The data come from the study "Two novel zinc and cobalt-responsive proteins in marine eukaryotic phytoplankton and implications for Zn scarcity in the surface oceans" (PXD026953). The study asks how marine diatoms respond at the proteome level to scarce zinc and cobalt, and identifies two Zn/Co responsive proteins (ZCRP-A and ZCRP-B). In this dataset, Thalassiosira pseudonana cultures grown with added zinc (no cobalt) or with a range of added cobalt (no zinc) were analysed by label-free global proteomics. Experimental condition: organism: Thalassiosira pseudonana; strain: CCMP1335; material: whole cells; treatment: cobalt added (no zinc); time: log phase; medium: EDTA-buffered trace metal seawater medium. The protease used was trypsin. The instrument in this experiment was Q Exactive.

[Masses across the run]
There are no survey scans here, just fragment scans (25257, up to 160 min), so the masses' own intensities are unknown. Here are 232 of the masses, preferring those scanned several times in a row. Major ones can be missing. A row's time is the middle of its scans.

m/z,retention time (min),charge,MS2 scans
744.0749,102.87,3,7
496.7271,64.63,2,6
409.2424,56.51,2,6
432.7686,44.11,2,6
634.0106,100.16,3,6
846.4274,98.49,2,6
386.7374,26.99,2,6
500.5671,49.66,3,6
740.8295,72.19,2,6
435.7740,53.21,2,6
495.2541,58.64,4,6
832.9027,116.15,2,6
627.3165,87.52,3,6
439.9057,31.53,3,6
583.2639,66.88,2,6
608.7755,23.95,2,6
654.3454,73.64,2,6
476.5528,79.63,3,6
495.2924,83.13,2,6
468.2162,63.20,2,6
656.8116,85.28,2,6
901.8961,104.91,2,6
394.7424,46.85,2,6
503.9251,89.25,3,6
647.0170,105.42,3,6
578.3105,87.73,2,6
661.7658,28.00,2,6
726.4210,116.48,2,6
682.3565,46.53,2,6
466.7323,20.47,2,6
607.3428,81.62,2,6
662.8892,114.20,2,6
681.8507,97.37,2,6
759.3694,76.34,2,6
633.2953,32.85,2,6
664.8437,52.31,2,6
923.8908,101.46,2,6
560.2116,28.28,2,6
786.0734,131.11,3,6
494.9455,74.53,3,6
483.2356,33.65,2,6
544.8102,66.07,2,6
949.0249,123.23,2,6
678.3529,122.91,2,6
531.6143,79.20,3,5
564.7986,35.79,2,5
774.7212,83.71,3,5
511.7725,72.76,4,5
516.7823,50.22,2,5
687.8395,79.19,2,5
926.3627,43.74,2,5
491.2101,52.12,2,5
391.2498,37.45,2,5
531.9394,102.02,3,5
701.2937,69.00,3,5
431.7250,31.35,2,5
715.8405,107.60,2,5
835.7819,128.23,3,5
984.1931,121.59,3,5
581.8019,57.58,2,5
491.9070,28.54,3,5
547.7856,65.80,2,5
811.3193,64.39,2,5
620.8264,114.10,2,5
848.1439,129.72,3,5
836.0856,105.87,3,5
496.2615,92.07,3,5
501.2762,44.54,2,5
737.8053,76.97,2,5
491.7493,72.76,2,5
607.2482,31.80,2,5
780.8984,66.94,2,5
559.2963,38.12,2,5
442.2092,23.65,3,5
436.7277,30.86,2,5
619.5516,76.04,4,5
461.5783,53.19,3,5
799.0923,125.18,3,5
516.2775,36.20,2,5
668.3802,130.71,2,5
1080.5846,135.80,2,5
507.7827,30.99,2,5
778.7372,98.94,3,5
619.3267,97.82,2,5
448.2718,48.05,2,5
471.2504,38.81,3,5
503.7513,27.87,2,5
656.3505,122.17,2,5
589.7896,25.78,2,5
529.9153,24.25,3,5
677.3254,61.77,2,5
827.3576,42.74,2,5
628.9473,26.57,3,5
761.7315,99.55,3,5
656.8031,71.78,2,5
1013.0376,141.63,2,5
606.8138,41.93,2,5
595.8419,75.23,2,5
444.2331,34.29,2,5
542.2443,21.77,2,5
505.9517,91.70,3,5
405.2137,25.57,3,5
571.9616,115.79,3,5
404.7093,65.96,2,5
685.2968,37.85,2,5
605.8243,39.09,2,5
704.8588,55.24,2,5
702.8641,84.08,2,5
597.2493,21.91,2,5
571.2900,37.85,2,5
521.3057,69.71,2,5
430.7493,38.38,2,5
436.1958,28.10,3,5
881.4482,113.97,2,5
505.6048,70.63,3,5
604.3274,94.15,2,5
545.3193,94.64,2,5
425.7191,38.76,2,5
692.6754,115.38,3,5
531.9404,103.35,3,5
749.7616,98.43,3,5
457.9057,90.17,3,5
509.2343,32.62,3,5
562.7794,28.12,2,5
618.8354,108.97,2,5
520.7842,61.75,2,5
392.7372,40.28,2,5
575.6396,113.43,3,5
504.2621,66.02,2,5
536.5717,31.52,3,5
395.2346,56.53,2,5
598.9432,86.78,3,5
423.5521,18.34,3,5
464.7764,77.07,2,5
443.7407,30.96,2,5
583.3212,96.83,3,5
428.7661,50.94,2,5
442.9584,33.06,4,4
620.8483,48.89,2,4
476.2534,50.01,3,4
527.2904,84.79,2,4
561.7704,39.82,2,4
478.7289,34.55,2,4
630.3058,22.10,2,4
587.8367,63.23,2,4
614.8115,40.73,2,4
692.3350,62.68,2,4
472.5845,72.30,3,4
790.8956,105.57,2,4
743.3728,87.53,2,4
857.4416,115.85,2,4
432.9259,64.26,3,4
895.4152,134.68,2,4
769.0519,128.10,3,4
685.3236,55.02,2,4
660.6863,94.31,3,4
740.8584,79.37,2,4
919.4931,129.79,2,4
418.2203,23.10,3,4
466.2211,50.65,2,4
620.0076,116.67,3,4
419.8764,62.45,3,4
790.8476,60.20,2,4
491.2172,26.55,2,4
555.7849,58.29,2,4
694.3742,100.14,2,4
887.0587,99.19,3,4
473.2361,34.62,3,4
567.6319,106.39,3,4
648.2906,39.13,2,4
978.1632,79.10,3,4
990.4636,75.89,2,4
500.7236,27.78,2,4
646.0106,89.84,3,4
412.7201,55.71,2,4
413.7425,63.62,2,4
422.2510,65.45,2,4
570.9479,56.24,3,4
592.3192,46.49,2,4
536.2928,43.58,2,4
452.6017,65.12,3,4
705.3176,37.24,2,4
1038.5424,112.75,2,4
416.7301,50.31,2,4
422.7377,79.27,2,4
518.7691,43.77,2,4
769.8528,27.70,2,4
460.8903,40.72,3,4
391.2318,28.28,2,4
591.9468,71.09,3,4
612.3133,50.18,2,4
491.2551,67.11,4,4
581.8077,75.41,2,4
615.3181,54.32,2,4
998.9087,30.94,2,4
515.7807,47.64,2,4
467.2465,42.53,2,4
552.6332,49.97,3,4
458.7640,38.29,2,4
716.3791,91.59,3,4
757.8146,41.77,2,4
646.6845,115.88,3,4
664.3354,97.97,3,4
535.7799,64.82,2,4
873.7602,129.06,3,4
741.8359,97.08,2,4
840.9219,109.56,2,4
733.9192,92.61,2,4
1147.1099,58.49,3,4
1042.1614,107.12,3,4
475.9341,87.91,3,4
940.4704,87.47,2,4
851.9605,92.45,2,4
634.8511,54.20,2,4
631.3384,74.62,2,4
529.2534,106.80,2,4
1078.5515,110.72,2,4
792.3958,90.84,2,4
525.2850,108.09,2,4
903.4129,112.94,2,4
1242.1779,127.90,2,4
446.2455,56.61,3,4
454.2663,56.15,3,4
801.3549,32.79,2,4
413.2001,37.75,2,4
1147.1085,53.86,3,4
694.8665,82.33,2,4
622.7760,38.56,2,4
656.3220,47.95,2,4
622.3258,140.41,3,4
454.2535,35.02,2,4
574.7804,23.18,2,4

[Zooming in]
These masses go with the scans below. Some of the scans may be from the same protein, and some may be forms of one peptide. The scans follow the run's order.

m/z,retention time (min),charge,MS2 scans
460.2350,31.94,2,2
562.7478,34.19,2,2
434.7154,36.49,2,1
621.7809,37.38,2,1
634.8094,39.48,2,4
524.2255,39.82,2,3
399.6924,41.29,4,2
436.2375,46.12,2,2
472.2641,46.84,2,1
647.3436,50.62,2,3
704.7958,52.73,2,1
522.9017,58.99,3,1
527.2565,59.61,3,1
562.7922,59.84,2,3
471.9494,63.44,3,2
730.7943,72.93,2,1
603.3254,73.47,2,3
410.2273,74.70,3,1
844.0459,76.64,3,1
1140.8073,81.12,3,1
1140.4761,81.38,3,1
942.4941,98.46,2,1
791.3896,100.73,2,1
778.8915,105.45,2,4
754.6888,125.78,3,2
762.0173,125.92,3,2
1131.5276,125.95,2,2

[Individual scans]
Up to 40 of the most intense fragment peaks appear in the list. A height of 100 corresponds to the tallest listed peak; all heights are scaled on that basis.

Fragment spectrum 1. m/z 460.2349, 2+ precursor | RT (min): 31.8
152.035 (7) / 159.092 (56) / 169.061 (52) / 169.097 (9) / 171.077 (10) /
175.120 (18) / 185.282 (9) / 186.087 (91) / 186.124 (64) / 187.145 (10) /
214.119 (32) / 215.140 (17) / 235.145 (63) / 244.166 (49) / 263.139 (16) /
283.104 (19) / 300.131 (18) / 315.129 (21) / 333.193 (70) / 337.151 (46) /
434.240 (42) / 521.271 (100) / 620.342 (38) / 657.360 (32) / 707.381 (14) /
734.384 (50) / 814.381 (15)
Assigned peaks: y2 = 333.193 | y3 = 434.240 | y4 = 521.271 | y5 = 620.342 | y6 = 734.384 | b2 = 186.087 | b3 = 300.131 | b2-17 = 169.061 | b3-17 = 283.104 | int(NV-28) = 186.124 | int(NV) = 214.119 | imm W = 159.092
Putative IDs:
1. ANNVSTWK | high
Protein: Clathrin heavy chain (CHC, B8C8U9, Thalassiosira pseudonana)

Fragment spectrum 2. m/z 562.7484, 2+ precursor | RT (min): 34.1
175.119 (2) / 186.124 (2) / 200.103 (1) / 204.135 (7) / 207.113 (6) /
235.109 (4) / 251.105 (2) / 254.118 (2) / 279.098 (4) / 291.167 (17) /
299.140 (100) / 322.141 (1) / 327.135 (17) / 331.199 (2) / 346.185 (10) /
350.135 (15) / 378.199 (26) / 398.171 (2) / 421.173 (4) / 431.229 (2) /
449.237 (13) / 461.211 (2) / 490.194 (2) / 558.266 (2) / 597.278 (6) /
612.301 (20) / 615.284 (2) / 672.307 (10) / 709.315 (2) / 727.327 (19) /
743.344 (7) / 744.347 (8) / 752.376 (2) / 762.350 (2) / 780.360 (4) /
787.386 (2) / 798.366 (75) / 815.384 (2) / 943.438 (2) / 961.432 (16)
Assigned peaks: y2 = 204.135 | y3 = 291.167 | y4 = 378.199 | y5 = 449.237 | y6 = 612.301 | y7 = 727.327 | y8 = 798.366 | y9 = 961.432 | b2 = 327.135 | b3 = 398.171 | y2-18 = 186.124 | y5-18 = 431.229 | y7-18 = 709.315 | y8-18 = 780.360 | a2 = 299.140 | int(YA-28) = 207.113 | int(YA) = 235.109 | int(DY-28) = 251.105 | int(DY) = 279.098 | int(YAS) = 322.141 | int(YAD) = 350.135 | int(ADYA) = 421.173
Putative IDs:
1. YYADYASSGK | high
Protein: Uncharacterized protein (THAPSDRAFT_24564, B8CAS8, Thalassiosira pseudonana)

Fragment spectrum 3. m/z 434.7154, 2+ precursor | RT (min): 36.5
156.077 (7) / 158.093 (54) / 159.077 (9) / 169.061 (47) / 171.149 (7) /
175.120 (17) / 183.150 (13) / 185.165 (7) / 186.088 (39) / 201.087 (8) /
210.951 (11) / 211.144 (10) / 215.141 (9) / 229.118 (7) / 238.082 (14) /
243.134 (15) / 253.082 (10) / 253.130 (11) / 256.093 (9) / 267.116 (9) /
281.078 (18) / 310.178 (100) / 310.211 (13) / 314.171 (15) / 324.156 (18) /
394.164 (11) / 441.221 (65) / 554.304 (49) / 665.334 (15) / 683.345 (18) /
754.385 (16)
Assigned peaks: y2 = 310.178 | y3 = 441.221 | y4 = 554.304 | y5 = 683.345 | y6 = 754.385 | b2 = 186.088 | y5-18 = 665.334 | b2-17 = 169.061 | a2 = 158.093 | int(AE) = 201.087 | int(EI-28) = 215.141 | int(EI) = 243.134 | int(AEI) = 314.171
Putative IDs:
1. NAEIMYK | high
Protein: Clathrin heavy chain (CHC, B8C8U9, Thalassiosira pseudonana)

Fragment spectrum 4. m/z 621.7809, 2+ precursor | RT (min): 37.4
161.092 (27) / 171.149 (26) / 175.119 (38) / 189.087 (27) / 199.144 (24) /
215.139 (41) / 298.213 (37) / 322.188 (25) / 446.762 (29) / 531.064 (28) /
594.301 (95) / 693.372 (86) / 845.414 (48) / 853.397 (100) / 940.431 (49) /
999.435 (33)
Assigned peaks: y1 = 175.119 | y2 = 322.188 | y5 = 594.301 | y6 = 693.372 | y7 = 853.397 | y8 = 940.431 | b2 = 189.087 | a2 = 161.092
Putative IDs:
1. TSNSC[+57.0215]VNSAFR | high
Protein: Plant heme peroxidase family profile domain-containing protein (THAPSDRAFT_21683, B8BXD7, Thalassiosira pseudonana)

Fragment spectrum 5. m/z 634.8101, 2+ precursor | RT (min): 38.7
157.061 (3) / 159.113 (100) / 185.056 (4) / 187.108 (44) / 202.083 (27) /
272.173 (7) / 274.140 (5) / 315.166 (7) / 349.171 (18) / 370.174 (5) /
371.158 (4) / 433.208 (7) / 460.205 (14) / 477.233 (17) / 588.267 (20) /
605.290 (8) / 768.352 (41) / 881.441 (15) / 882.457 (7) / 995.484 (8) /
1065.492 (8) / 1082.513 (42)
Assigned peaks: y3 = 349.171 | y4 = 477.233 | y5 = 605.290 | y6 = 768.352 | y7 = 881.441 | y8 = 995.484 | y9 = 1082.513 | b2 = 187.108 | b3 = 274.140 | y4-17 = 460.205 | y5-17 = 588.267 | y9-17 = 1065.492 | b4-18 = 370.174 | b4-17 = 371.158 | a2 = 159.113 | int(SN) = 202.083 | int(SNL) = 315.166
Putative IDs:
1. SVSNLYQQSDK | high
Protein: Lysophosphatidic acid acyltransferase-like protein (THAPSDRAFT_260812, B8BPY3, Thalassiosira pseudonana)

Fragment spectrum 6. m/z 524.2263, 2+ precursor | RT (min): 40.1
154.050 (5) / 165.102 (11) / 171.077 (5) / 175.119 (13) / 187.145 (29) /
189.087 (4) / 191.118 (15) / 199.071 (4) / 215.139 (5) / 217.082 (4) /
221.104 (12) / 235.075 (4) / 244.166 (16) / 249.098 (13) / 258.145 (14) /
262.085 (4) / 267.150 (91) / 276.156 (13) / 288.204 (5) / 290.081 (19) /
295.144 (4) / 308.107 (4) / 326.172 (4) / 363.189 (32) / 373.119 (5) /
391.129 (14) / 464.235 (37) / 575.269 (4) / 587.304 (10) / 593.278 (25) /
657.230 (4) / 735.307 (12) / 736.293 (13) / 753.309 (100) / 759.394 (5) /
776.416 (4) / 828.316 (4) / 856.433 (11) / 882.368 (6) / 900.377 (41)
Assigned peaks: y2 = 276.156 | y3 = 363.189 | y4 = 464.235 | y5 = 593.278 | y6 = 753.309 | y7 = 900.377 | b2 = 295.144 | y2-18 = 258.145 | y5-18 = 575.269 | y7-18 = 882.368 | a2 = 267.150 | int(TS-18) = 171.077 | int(TS) = 189.087 | int(SE-18) = 199.071 | int(SE) = 217.082 | int(C[+57.0215]E-28) = 262.085 | int(C[+57.0215]E) = 290.081 | int(FC[+57.0215]) = 308.107 | int(C[+57.0215]ET-18) = 373.119 | int(C[+57.0215]ET) = 391.129
Putative IDs:
1. FFC[+57.0215]ETSEK | high
Protein: Clathrin heavy chain (CHC, B8C8U9, Thalassiosira pseudonana)

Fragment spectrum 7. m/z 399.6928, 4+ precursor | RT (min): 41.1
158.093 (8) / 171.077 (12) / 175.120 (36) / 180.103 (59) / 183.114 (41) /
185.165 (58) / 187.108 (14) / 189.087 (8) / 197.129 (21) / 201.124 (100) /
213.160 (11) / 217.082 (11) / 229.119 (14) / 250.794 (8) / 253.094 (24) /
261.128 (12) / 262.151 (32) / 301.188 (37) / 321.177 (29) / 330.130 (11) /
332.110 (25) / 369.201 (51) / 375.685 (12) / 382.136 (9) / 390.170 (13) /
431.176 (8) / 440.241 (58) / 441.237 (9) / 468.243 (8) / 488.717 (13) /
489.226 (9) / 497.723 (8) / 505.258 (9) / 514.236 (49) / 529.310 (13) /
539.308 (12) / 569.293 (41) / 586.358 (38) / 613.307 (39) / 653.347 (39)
Assigned peaks: y1 = 175.120 | y2 = 262.151 | y4 = 514.236 | y5 = 613.307 | y6^2 = 375.685 | y6^3 = 250.794 | y8^2 = 497.723 | b2 = 261.128 | b3 = 390.170 | y1-17 = 158.093 | y8-18^2 = 488.717 | b2-64 = 197.129 | int(EDH) = 382.136
Putative IDs:
1. LM[+15.9949]EVLEDHVDHSR | high
Protein: Clathrin heavy chain (CHC, B8C8U9, Thalassiosira pseudonana)

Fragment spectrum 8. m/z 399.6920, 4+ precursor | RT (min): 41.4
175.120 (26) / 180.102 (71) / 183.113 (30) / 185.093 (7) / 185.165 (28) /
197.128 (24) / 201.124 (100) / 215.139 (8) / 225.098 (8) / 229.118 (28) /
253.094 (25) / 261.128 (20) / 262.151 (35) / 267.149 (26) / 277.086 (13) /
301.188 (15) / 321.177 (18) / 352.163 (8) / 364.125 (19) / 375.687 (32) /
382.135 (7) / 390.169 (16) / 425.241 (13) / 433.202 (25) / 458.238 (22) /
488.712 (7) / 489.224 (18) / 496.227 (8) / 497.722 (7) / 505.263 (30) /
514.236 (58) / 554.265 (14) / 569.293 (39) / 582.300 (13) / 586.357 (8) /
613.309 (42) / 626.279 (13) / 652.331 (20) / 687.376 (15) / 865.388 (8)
The same precursor as scan 7 and at about the same time. Recurring here: scan 7's b2, b3, y1, y2, y4, y5, y6^2 and y8^2.
Assigned peaks: y1 = 175.120 | y2 = 262.151 | y4 = 514.236 | y5 = 613.309 | y6^2 = 375.687 | y7 = 865.388 | y7^2 = 433.202 | y8^2 = 497.722 | y9^2 = 554.265 | b2 = 261.128 | b3 = 390.169 | y4-18 = 496.227 | y8-18^2 = 488.712 | b2-64 = 197.128 | b4-64 = 425.241 | int(DHV) = 352.163 | int(EDH-18) = 364.125 | int(EDH) = 382.135 | int(HVDH) = 489.224
Putative IDs:
1. LM[+15.9949]EVLEDHVDHSR | high
Protein: Clathrin heavy chain (CHC, B8C8U9, Thalassiosira pseudonana)

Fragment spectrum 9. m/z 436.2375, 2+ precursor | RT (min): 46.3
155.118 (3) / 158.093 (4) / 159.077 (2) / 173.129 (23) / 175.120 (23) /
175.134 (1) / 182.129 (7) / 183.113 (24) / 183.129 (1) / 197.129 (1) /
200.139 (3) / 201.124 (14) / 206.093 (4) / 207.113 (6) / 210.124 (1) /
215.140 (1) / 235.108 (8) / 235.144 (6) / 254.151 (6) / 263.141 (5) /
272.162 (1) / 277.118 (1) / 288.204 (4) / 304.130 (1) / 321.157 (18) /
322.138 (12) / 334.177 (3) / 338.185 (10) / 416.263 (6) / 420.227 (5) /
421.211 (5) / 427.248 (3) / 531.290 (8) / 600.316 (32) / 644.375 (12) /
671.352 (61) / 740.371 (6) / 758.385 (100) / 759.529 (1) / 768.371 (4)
Assigned peaks: y1 = 175.120 | y2 = 338.185 | y4 = 600.316 | y5 = 671.352 | y6 = 758.385 | b2 = 201.124 | b3 = 272.162 | y1-17 = 158.093 | y2-17 = 321.157 | y3-17 = 420.227 | y6-18 = 740.371 | b2-18 = 183.113 | b3-18 = 254.151 | a2 = 173.129 | int(SA) = 159.077 | int(AY-28) = 207.113 | int(AY) = 235.108 | int(YV-28) = 235.144 | int(YV) = 263.141 | int(AYV) = 334.177 | int(SAYV) = 421.211
Putative IDs:
1. ISAYVYR | high
Protein: Clathrin heavy chain (CHC, B8C8U9, Thalassiosira pseudonana)

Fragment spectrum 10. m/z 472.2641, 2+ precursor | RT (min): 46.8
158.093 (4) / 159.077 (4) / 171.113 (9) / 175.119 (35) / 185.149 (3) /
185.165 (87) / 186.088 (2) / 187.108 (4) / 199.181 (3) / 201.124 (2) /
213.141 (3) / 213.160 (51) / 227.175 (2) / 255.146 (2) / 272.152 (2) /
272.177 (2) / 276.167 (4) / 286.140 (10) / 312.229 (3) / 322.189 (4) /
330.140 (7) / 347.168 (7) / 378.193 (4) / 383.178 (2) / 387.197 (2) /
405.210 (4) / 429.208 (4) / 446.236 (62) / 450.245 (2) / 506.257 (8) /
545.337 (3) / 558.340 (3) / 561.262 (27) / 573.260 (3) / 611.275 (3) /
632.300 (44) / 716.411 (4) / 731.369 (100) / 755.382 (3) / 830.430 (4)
Assigned peaks: y1 = 175.119 | y3 = 347.168 | y4 = 446.236 | y5 = 561.262 | y6 = 632.300 | y7 = 731.369 | y8 = 830.430 | b2 = 213.160 | b3 = 312.229 | y1-17 = 158.093 | y3-17 = 330.140 | y4-17 = 429.208 | a2 = 185.165 | int(VA) = 171.113 | int(VAD) = 286.140
Putative IDs:
1. LVVADVGDR | high
Protein: Uncharacterized protein (THAPS_23334, B5YP27, Thalassiosira pseudonana)

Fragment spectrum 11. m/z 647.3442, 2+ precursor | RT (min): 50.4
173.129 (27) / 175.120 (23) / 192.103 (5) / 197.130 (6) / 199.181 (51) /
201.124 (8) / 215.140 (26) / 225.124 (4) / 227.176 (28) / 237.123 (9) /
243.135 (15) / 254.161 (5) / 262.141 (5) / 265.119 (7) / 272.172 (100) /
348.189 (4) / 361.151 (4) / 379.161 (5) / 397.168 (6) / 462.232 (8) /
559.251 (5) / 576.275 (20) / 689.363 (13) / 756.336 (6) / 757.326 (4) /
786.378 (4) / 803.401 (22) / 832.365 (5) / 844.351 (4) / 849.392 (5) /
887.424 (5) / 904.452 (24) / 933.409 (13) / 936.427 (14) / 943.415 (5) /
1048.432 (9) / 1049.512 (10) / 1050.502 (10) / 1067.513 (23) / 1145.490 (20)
Assigned peaks: y3 = 348.189 | y4 = 462.232 | y5 = 576.275 | y6 = 689.363 | y7 = 803.401 | y8 = 904.452 | y9 = 1067.513 | b2 = 227.176 | y5-17 = 559.251 | y7-17 = 786.378 | y8-17 = 887.424 | y9-18 = 1049.512 | a2 = 199.181 | int(YT-28) = 237.123 | int(YT) = 265.119 | int(YTN-18) = 361.151 | int(YTN) = 379.161
Putative IDs:
1. LLYTNINNNSK | high
Protein: Clathrin heavy chain (CHC, B8C8U9, Thalassiosira pseudonana)

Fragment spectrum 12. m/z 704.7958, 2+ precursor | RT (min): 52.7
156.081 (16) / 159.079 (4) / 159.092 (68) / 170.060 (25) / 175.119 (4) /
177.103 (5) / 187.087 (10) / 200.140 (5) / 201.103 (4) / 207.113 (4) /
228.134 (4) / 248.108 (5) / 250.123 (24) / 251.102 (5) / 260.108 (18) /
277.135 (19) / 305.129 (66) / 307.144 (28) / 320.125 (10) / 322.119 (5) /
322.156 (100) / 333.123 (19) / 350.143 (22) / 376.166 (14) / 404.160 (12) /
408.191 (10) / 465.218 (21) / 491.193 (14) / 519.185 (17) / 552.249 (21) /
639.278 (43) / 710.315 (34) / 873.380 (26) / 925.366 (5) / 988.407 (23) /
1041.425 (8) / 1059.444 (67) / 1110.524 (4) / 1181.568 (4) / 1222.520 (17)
Assigned peaks: y2 = 307.144 | y3 = 408.191 | y4 = 465.218 | y5 = 552.249 | y6 = 639.278 | y7 = 710.315 | y8 = 873.380 | y9 = 988.407 | y10 = 1059.444 | y10-18 = 1041.425 | a2 = 322.156 | int(AS) = 159.079 | imm W = 159.092
Putative IDs:
1. WYADYASSGTC[+57.0215]K | high
Protein: Uncharacterized protein (THAPSDRAFT_24564, B8CAS8, Thalassiosira pseudonana)

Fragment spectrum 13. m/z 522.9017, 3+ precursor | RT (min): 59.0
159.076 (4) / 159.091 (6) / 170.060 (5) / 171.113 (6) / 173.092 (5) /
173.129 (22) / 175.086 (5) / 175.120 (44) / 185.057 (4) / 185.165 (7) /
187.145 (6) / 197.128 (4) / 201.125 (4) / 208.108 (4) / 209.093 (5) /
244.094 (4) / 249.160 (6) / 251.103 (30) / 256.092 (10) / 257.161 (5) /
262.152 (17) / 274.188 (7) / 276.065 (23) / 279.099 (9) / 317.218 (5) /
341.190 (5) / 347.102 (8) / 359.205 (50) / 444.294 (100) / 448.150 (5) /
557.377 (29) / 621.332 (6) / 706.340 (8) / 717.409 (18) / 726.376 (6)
Assigned peaks: y1 = 175.120 | y2 = 274.188 | y4 = 444.294 | y5 = 557.377 | y6 = 717.409 | y6^2 = 359.205 | b2 = 276.065 | b3 = 347.102 | b4 = 448.150 | y2-17 = 257.161 | int(TG) = 159.076 | int(IG) = 171.113 | int(AT) = 173.092
Putative IDs:
1. DC[+57.0215]ATGTEDC[+57.0215]IGIVR | high
Protein: Uncharacterized protein (THAPSDRAFT_24564, B8CAS8, Thalassiosira pseudonana)

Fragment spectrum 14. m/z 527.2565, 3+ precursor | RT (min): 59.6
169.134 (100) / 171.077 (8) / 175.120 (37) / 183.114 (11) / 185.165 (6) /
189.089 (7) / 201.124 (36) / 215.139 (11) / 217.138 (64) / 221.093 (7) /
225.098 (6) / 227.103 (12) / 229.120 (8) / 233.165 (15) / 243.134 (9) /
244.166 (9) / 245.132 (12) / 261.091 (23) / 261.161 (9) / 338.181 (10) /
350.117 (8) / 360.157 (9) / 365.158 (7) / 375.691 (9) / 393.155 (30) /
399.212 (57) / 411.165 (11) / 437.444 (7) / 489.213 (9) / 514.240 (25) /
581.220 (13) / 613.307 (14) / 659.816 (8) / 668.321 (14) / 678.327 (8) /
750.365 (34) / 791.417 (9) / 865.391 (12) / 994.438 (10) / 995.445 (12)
Compared with scan 8, this peptide measures about 15.99 Da lighter. Recurring here: scan 8's y1, y4, y5, y6^2 and y7. Moved by the same mass: scan 8's b2 to 245.132.
Assigned peaks: y1 = 175.120 | y3 = 399.212 | y4 = 514.240 | y5 = 613.307 | y6 = 750.365 | y6^2 = 375.691 | y7 = 865.391 | y8 = 994.438 | y11^2 = 668.321 | b2 = 245.132 | b11^2 = 659.816 | y8-17^2 = 489.213 | a2 = 217.138 | int(EV-28) = 201.124 | int(LE-28) = 215.139 | int(HS) = 225.098 | int(EV) = 229.120 | int(LE) = 243.134 | int(ME) = 261.091 | y8+i = 995.445
Putative IDs:
1. LMEVLEDHVDHSR | high
Protein: Clathrin heavy chain (CHC, B8C8U9, Thalassiosira pseudonana)

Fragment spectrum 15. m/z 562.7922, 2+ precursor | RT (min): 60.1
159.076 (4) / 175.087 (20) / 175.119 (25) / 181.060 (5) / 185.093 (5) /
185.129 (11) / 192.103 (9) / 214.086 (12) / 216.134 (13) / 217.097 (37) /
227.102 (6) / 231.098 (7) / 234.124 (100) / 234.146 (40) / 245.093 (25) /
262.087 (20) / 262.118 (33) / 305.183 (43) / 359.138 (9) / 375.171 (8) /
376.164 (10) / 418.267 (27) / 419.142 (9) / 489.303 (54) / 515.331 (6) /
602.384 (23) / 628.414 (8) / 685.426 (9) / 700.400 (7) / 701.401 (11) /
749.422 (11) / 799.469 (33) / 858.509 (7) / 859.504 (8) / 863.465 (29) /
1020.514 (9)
Assigned peaks: y2 = 234.146 | y3 = 305.183 | y4 = 418.267 | y5 = 489.303 | y6 = 602.384 | y7 = 749.422 | y8 = 863.465 | b2 = 262.118 | b3 = 376.164 | y2-18 = 216.134 | y7-64 = 685.426 | y8-64 = 799.469 | b2-17 = 245.093 | b3-17 = 359.138 | a2 = 234.124 | int(AS) = 159.076 | int(IA) = 185.129 | int(NM[+15.9949]) = 262.087 | int(NM[+15.9949]I) = 375.171
Putative IDs:
1. NFNM[+15.9949]IALASK | high
Protein: Clathrin heavy chain (CHC, B8C8U9, Thalassiosira pseudonana)

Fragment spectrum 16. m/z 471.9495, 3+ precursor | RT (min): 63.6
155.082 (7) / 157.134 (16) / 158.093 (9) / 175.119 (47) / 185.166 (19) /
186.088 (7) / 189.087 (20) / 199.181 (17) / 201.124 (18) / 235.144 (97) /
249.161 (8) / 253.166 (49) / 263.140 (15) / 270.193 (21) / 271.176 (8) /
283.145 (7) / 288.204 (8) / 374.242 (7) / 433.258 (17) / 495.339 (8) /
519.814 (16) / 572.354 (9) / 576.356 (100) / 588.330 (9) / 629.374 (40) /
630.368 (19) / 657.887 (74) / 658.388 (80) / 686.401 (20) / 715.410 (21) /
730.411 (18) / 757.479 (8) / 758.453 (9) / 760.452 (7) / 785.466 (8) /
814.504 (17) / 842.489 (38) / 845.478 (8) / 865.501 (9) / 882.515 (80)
Assigned peaks: y1 = 175.119 | y2 = 288.204 | y5 = 572.354 | y9 = 882.515 | y10^2 = 519.814 | y11^2 = 576.356 | y12^2 = 657.887 | b2 = 263.140 | b5 = 629.374 | b6 = 686.401 | b7 = 785.466 | b8 = 842.489 | y1-17 = 158.093 | y2-18 = 270.193 | y2-17 = 271.176 | y9-17 = 865.501 | a2 = 235.144 | a7 = 757.479 | int(PG) = 155.082 | int(GQ) = 186.088 | int(YLR) = 433.258 | y12^2+i = 658.388
Putative IDs:
1. VYLRPGVGVGQLR | high
Protein: Small ribosomal subunit protein eS19 (RS19, B8C3T8, Thalassiosira pseudonana)

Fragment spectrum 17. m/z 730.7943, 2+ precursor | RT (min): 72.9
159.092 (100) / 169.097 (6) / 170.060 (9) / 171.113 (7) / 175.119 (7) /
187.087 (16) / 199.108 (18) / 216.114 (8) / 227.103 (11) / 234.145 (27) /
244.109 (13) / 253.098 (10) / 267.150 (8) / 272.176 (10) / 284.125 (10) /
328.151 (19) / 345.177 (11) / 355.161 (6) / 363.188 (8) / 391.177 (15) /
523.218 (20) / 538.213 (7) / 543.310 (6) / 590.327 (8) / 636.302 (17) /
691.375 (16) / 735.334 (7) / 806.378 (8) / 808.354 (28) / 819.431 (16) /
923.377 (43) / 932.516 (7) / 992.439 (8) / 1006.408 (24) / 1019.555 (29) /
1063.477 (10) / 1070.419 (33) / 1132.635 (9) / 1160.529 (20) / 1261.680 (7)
Assigned peaks: y2 = 234.145 | y3 = 363.188 | y4 = 523.218 | y5 = 636.302 | y7 = 808.354 | y8 = 923.377 | y9 = 1070.419 | b3 = 391.177 | b4 = 538.213 | y3-18 = 345.177 | b2-18 = 187.087 | int(GW-28) = 216.114 | int(GW) = 244.109 | imm W = 159.092
Putative IDs:
1. FGWM[+15.9949]DGDLC[+57.0215]ESK | high
Protein: Uncharacterized protein (THAPSDRAFT_24564, B8CAS8, Thalassiosira pseudonana)

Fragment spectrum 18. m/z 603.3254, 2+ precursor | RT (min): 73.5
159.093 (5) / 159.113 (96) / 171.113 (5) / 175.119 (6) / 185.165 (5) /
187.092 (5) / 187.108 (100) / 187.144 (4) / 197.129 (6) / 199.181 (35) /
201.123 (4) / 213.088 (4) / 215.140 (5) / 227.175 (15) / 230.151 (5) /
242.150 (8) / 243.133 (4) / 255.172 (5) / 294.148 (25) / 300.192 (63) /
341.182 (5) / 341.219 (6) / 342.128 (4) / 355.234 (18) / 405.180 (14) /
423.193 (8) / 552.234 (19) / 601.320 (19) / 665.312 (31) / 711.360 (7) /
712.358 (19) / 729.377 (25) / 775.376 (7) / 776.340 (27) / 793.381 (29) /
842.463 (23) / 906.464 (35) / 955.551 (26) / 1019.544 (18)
Assigned peaks: y2 = 294.148 | y3 = 423.193 | y4 = 552.234 | y5 = 665.312 | y6 = 793.381 | y7 = 906.464 | y8 = 1019.544 | b2 = 187.108 | b3 = 300.192 | y2-64 = 230.151 | y3-18 = 405.180 | y5-64 = 601.320 | y6-64 = 729.377 | y7-64 = 842.463 | y8-64 = 955.551 | a2 = 159.113 | int(LI-28) = 199.181 | int(LE-28) = 215.140 | int(LI) = 227.175 | int(IQ) = 242.150 | int(LE) = 243.133 | int(LIQ) = 355.234
Putative IDs:
1. SVLIQLEEM[+15.9949]K | high
Protein: Small ribosomal subunit protein eS19 (RS19, B8C3T8, Thalassiosira pseudonana)

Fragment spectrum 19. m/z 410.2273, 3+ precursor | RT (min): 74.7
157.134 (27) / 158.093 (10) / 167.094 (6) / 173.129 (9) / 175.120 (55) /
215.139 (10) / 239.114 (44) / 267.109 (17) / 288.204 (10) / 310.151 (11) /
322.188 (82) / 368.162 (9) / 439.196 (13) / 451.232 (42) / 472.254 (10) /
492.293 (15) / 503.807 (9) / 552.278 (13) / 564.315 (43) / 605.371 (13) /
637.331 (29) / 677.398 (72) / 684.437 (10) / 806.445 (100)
Assigned peaks: y1 = 175.120 | y2 = 322.188 | y3 = 451.232 | y4 = 564.315 | y5 = 677.398 | y6 = 806.445 | y7^2 = 472.254 | b5 = 552.278 | y1-17 = 158.093 | a2 = 157.134 | int(TH) = 239.114 | int(HE) = 267.109 | int(ATH) = 310.151 | int(ATHE) = 439.196
Putative IDs:
1. LATHELLEFR | high
Protein: Clathrin heavy chain (CHC, B8C8U9, Thalassiosira pseudonana)

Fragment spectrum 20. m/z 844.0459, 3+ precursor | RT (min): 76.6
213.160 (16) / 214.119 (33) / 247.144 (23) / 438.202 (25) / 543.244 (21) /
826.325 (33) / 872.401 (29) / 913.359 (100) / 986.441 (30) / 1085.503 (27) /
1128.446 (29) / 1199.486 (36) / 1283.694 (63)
Assigned peaks: y4 = 438.202 | y8 = 826.325 | y9 = 913.359 | y11 = 1128.446 | y12 = 1199.486 | b2 = 214.119 | b5 = 543.244 | b8 = 872.401 | b10 = 986.441 | b11 = 1085.503 | int(VF) = 247.144
Putative IDs:
1. VNAEESEIGGVFVASQSGDTDM[+15.9949]GSK | fairly high
Protein: Oxygen-evolving enhancer protein 1 (PsbO, B8C4I5, Thalassiosira pseudonana)

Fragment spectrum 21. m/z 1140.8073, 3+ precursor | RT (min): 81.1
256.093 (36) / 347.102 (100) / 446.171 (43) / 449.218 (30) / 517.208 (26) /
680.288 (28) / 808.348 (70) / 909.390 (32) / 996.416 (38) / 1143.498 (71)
Assigned peaks: y4 = 449.218 | y6 = 680.288 | y8 = 808.348 | y9 = 909.390 | y10 = 996.416 | y11 = 1143.498 | b3 = 347.102 | b4 = 446.171 | b5 = 517.208
Putative IDs:
1. DC[+57.0215]AVATANPEC[+57.0215]GGNPSDLSTQMFSTGAAC[+57.0215]C[+57.0215]AAK selected as M+1 | fairly high
Protein: Uncharacterized protein (THAPSDRAFT_24564, B8CAS8, Thalassiosira pseudonana)

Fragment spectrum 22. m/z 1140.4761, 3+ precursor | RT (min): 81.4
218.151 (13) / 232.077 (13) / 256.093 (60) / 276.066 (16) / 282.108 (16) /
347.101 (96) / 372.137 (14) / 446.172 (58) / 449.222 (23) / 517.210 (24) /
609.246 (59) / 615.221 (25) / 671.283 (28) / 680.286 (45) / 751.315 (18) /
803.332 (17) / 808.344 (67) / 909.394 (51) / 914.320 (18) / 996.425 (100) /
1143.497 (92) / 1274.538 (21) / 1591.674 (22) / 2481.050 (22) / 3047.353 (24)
Assigned peaks: y2 = 218.151 | y4 = 449.222 | y5 = 609.246 | y6 = 680.286 | y7 = 751.315 | y8 = 808.344 | y9 = 909.394 | y10 = 996.425 | y11 = 1143.497 | y12 = 1274.538 | b2 = 276.066 | b3 = 347.101 | b4 = 446.172 | b5 = 517.210 | b8 = 803.332 | b7-18 = 671.283 | int(C[+57.0215]A) = 232.077 | int(PEC[+57.0215]GGN) = 615.221
Putative IDs:
1. DC[+57.0215]AVATANPEC[+57.0215]GGNPSDLSTQMFSTGAAC[+57.0215]C[+57.0215]AAK | fairly high
Protein: Uncharacterized protein (THAPSDRAFT_24564, B8CAS8, Thalassiosira pseudonana)

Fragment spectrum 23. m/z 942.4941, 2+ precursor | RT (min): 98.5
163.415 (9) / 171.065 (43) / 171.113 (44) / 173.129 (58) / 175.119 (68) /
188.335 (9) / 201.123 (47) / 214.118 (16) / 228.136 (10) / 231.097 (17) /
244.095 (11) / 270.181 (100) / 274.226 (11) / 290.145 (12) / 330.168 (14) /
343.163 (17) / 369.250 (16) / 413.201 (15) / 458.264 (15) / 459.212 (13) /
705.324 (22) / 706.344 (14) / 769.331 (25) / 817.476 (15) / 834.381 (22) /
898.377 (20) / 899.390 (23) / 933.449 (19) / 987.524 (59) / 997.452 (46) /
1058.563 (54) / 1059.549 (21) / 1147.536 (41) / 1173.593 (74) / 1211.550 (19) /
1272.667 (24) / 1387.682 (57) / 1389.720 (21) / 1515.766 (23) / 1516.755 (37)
Assigned peaks: y1 = 175.119 | y8 = 987.524 | y9 = 1058.563 | y10 = 1173.593 | y11 = 1272.667 | y12 = 1387.682 | b2 = 171.113 | b3 = 270.181 | b4 = 369.250 | int(SI-28) = 173.129 | int(SI) = 201.123 | int(VQ) = 228.136 | int(QD) = 244.095 | int(VQD) = 343.163
Putative IDs:
1. GLVVQDVDAPTSIVWER | high
Protein: Uncharacterized protein (THAPSDRAFT_4737, B8C054, Thalassiosira pseudonana)

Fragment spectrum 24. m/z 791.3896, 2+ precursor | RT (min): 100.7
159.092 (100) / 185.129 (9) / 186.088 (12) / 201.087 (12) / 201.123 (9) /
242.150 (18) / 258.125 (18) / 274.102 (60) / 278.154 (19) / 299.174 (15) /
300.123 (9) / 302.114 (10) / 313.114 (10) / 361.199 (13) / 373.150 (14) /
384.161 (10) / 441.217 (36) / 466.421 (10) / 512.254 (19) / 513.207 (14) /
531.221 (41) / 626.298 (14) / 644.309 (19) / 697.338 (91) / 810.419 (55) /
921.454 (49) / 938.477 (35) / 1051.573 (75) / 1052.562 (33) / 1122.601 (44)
Assigned peaks: y2 = 278.154 | y3 = 441.217 | y4 = 512.254 | y6 = 697.338 | y7 = 810.419 | y8 = 938.477 | y9 = 1051.573 | y10 = 1122.601 | b3 = 274.102 | b5 = 531.221 | b6 = 644.309 | y8-17 = 921.454 | b5-18 = 513.207 | b6-18 = 626.298 | int(AL) = 185.129 | int(GQ) = 186.088 | int(LQ) = 242.150 | int(WA) = 258.125 | int(QIG) = 299.174 | int(DW) = 302.114 | int(DWA) = 373.150 | imm W = 159.092
Putative IDs:
1. TGDWALQIGQAYMK | high
Protein: Clathrin heavy chain (CHC, B8C8U9, Thalassiosira pseudonana)

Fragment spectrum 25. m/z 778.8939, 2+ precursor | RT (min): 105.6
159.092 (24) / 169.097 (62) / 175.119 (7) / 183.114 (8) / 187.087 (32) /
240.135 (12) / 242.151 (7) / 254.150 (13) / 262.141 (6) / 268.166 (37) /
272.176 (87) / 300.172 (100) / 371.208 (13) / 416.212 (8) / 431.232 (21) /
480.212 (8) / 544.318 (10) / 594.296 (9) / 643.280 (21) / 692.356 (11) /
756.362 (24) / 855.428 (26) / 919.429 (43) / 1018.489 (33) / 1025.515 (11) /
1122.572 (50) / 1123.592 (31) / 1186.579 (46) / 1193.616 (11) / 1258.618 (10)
Assigned peaks: y2 = 262.141 | y4 = 480.212 | y5 = 643.280 | y6 = 756.362 | y7 = 919.429 | y8 = 1018.489 | y10 = 1186.579 | b2 = 300.172 | b3 = 371.208 | y4-64 = 416.212 | y7-64 = 855.428 | y11-64 = 1193.616 | a2 = 272.176 | int(AP) = 169.097 | int(APA) = 240.135 | int(PAV) = 268.166 | int(PAVY) = 431.232 | int(PAVYL) = 544.318 | imm W = 159.092
Putative IDs:
1. LWAPAVYLYM[+15.9949]ADK | high
Protein: Clathrin heavy chain (CHC, B8C8U9, Thalassiosira pseudonana)

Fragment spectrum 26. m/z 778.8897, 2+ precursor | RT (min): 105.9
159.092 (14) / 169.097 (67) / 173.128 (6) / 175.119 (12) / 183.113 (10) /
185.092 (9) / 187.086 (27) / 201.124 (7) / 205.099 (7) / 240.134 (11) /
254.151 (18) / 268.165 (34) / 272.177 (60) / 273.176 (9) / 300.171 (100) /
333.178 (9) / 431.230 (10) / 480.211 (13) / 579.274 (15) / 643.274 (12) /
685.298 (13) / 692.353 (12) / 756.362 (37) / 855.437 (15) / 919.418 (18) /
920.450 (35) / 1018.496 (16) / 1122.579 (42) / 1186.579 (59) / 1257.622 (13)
Same precursor as scan 25 and at about the same time. Recurring here: scan 25's b2, y4, y5, y6, y7, y8 and y10.
Assigned peaks: y3 = 333.178 | y4 = 480.211 | y5 = 643.274 | y6 = 756.362 | y7 = 919.418 | y8 = 1018.496 | y10 = 1186.579 | y11 = 1257.622 | b2 = 300.171 | y5-64 = 579.274 | y10-64 = 1122.579 | a2 = 272.177 | int(AP) = 169.097 | int(APA) = 240.134 | int(PAV) = 268.165 | int(PAVY) = 431.230 | imm W = 159.092
Putative IDs:
1. LWAPAVYLYM[+15.9949]ADK | fairly high
Protein: Clathrin heavy chain (CHC, B8C8U9, Thalassiosira pseudonana)

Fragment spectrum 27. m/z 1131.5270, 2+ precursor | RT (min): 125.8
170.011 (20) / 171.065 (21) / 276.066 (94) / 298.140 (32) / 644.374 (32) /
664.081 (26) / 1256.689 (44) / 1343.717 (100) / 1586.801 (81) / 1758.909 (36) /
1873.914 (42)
Assigned peaks: y5 = 644.374 | y11 = 1256.689 | y12 = 1343.717 | y14 = 1586.801 | y16 = 1758.909 | y17 = 1873.914 | b2 = 276.066
Putative IDs:
1. DC[+57.0215]IDTANESADAEIIENLLR | fairly high
Protein: Clathrin heavy chain (CHC, B8C8U9, Thalassiosira pseudonana)

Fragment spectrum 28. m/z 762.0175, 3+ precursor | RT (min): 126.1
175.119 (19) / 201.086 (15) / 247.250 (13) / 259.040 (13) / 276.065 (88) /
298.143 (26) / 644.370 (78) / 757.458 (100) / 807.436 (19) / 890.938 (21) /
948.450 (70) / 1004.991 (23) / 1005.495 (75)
Assigned peaks: y1 = 175.119 | y5 = 644.370 | y6 = 757.458 | y16^2 = 890.938 | y17^2 = 948.450 | y18^2 = 1004.991 | b2 = 276.065 | int(AE) = 201.086
Putative IDs:
1. DC[+57.0215]IDTANESADAEIIENLLR plus a sodium ion in place of a proton (+21.982 Da), site not determined | low
Protein: Clathrin heavy chain (CHC, B8C8U9, Thalassiosira pseudonana), if the peptide is right

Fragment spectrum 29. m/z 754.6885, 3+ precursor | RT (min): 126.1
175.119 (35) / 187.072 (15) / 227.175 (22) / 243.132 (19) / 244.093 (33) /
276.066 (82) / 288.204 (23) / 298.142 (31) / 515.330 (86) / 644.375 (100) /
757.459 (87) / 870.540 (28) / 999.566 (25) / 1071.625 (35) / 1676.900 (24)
Assigned peaks: y1 = 175.119 | y2 = 288.204 | y4 = 515.330 | y5 = 644.375 | y6 = 757.459 | y7 = 870.540 | b2 = 276.066 | int(AD) = 187.072 | int(II) = 227.175 | int(NE) = 244.093
Putative IDs:
1. DC[+57.0215]IDTANESADAEIIENLLR | fairly high
Protein: Clathrin heavy chain (CHC, B8C8U9, Thalassiosira pseudonana)

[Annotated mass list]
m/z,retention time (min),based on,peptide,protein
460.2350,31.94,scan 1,ANNVSTWK,CHC
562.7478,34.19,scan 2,YYADYASSGK,Uncharacterized protein (B8CAS8)
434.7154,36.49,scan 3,NAEIMYK,CHC
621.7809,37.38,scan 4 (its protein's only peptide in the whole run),TSNSC[+57.0215]VNSAFR,Plant heme peroxidase family profile domain-containing protein (B8BXD7) (rests on one peptide)
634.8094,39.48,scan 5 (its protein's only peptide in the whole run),SVSNLYQQSDK,Lysophosphatidic acid acyltransferase-like protein (B8BPY3) (rests on one peptide)
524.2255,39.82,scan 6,FFC[+57.0215]ETSEK,CHC
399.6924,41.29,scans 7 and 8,LM[+15.9949]EVLEDHVDHSR,CHC
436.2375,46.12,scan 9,ISAYVYR,CHC
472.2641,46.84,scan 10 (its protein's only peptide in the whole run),LVVADVGDR,Uncharacterized protein (B5YP27) (rests on one peptide)
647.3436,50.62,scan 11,LLYTNINNNSK,CHC
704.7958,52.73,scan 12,WYADYASSGTC[+57.0215]K,Uncharacterized protein (B8CAS8)
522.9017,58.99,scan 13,DC[+57.0215]ATGTEDC[+57.0215]IGIVR,Uncharacterized protein (B8CAS8)
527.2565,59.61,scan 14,LMEVLEDHVDHSR,CHC
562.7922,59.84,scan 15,NFNM[+15.9949]IALASK,CHC
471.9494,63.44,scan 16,VYLRPGVGVGQLR,RS19
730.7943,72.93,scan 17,FGWM[+15.9949]DGDLC[+57.0215]ESK,Uncharacterized protein (B8CAS8)
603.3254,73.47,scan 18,SVLIQLEEM[+15.9949]K,RS19
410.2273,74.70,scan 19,LATHELLEFR,CHC
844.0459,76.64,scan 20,VNAEESEIGGVFVASQSGDTDM[+15.9949]GSK,PsbO
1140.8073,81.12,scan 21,DC[+57.0215]AVATANPEC[+57.0215]GGNPSDLSTQMFSTGAAC[+57.0215]C[+57.0215]AAK selected as M+1,Uncharacterized protein (B8CAS8)
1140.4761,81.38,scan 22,DC[+57.0215]AVATANPEC[+57.0215]GGNPSDLSTQMFSTGAAC[+57.0215]C[+57.0215]AAK,Uncharacterized protein (B8CAS8)
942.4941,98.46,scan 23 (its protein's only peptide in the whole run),GLVVQDVDAPTSIVWER,Uncharacterized protein (B8C054) (rests on one peptide)
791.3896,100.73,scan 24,TGDWALQIGQAYMK,CHC
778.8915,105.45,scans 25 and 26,LWAPAVYLYM[+15.9949]ADK,CHC
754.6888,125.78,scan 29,DC[+57.0215]IDTANESADAEIIENLLR,CHC
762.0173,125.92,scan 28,DC[+57.0215]IDTANESADAEIIENLLR + a sodium ion in place of a proton (+21.982 Da) (site open) (only a guess),"CHC, if the peptide is right"
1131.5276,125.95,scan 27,DC[+57.0215]IDTANESADAEIIENLLR,CHC

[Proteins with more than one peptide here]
- Scans 1, 3, 6, 7, 8, 9, 11, 14, 15, 19, 24, 25, 26, 27 and 29: 11 peptides of Clathrin heavy chain (CHC, B8C8U9, Thalassiosira pseudonana). These scans cover residues 1234-1244, 1265-1272, 1375-1387, 1417-1423, 1439-1451, 1459-1472, 1508-1527, 1529-1535 and 1555-1582 of its 1718 residues. Scan 28 may belong here too.
- Scans 2, 12, 13, 17, 21 and 22: 5 peptides of Uncharacterized protein (THAPSDRAFT_24564, B8CAS8, Thalassiosira pseudonana). These scans cover residues 56-69, 242-251, 290-301, 379-390 and 458-490 of its 572 residues.
- Scans 16 and 18: 2 peptides of Small ribosomal subunit protein eS19 (RS19, B8C3T8, Thalassiosira pseudonana). These scans cover residues 68-80 and 106-115 of its 148 residues.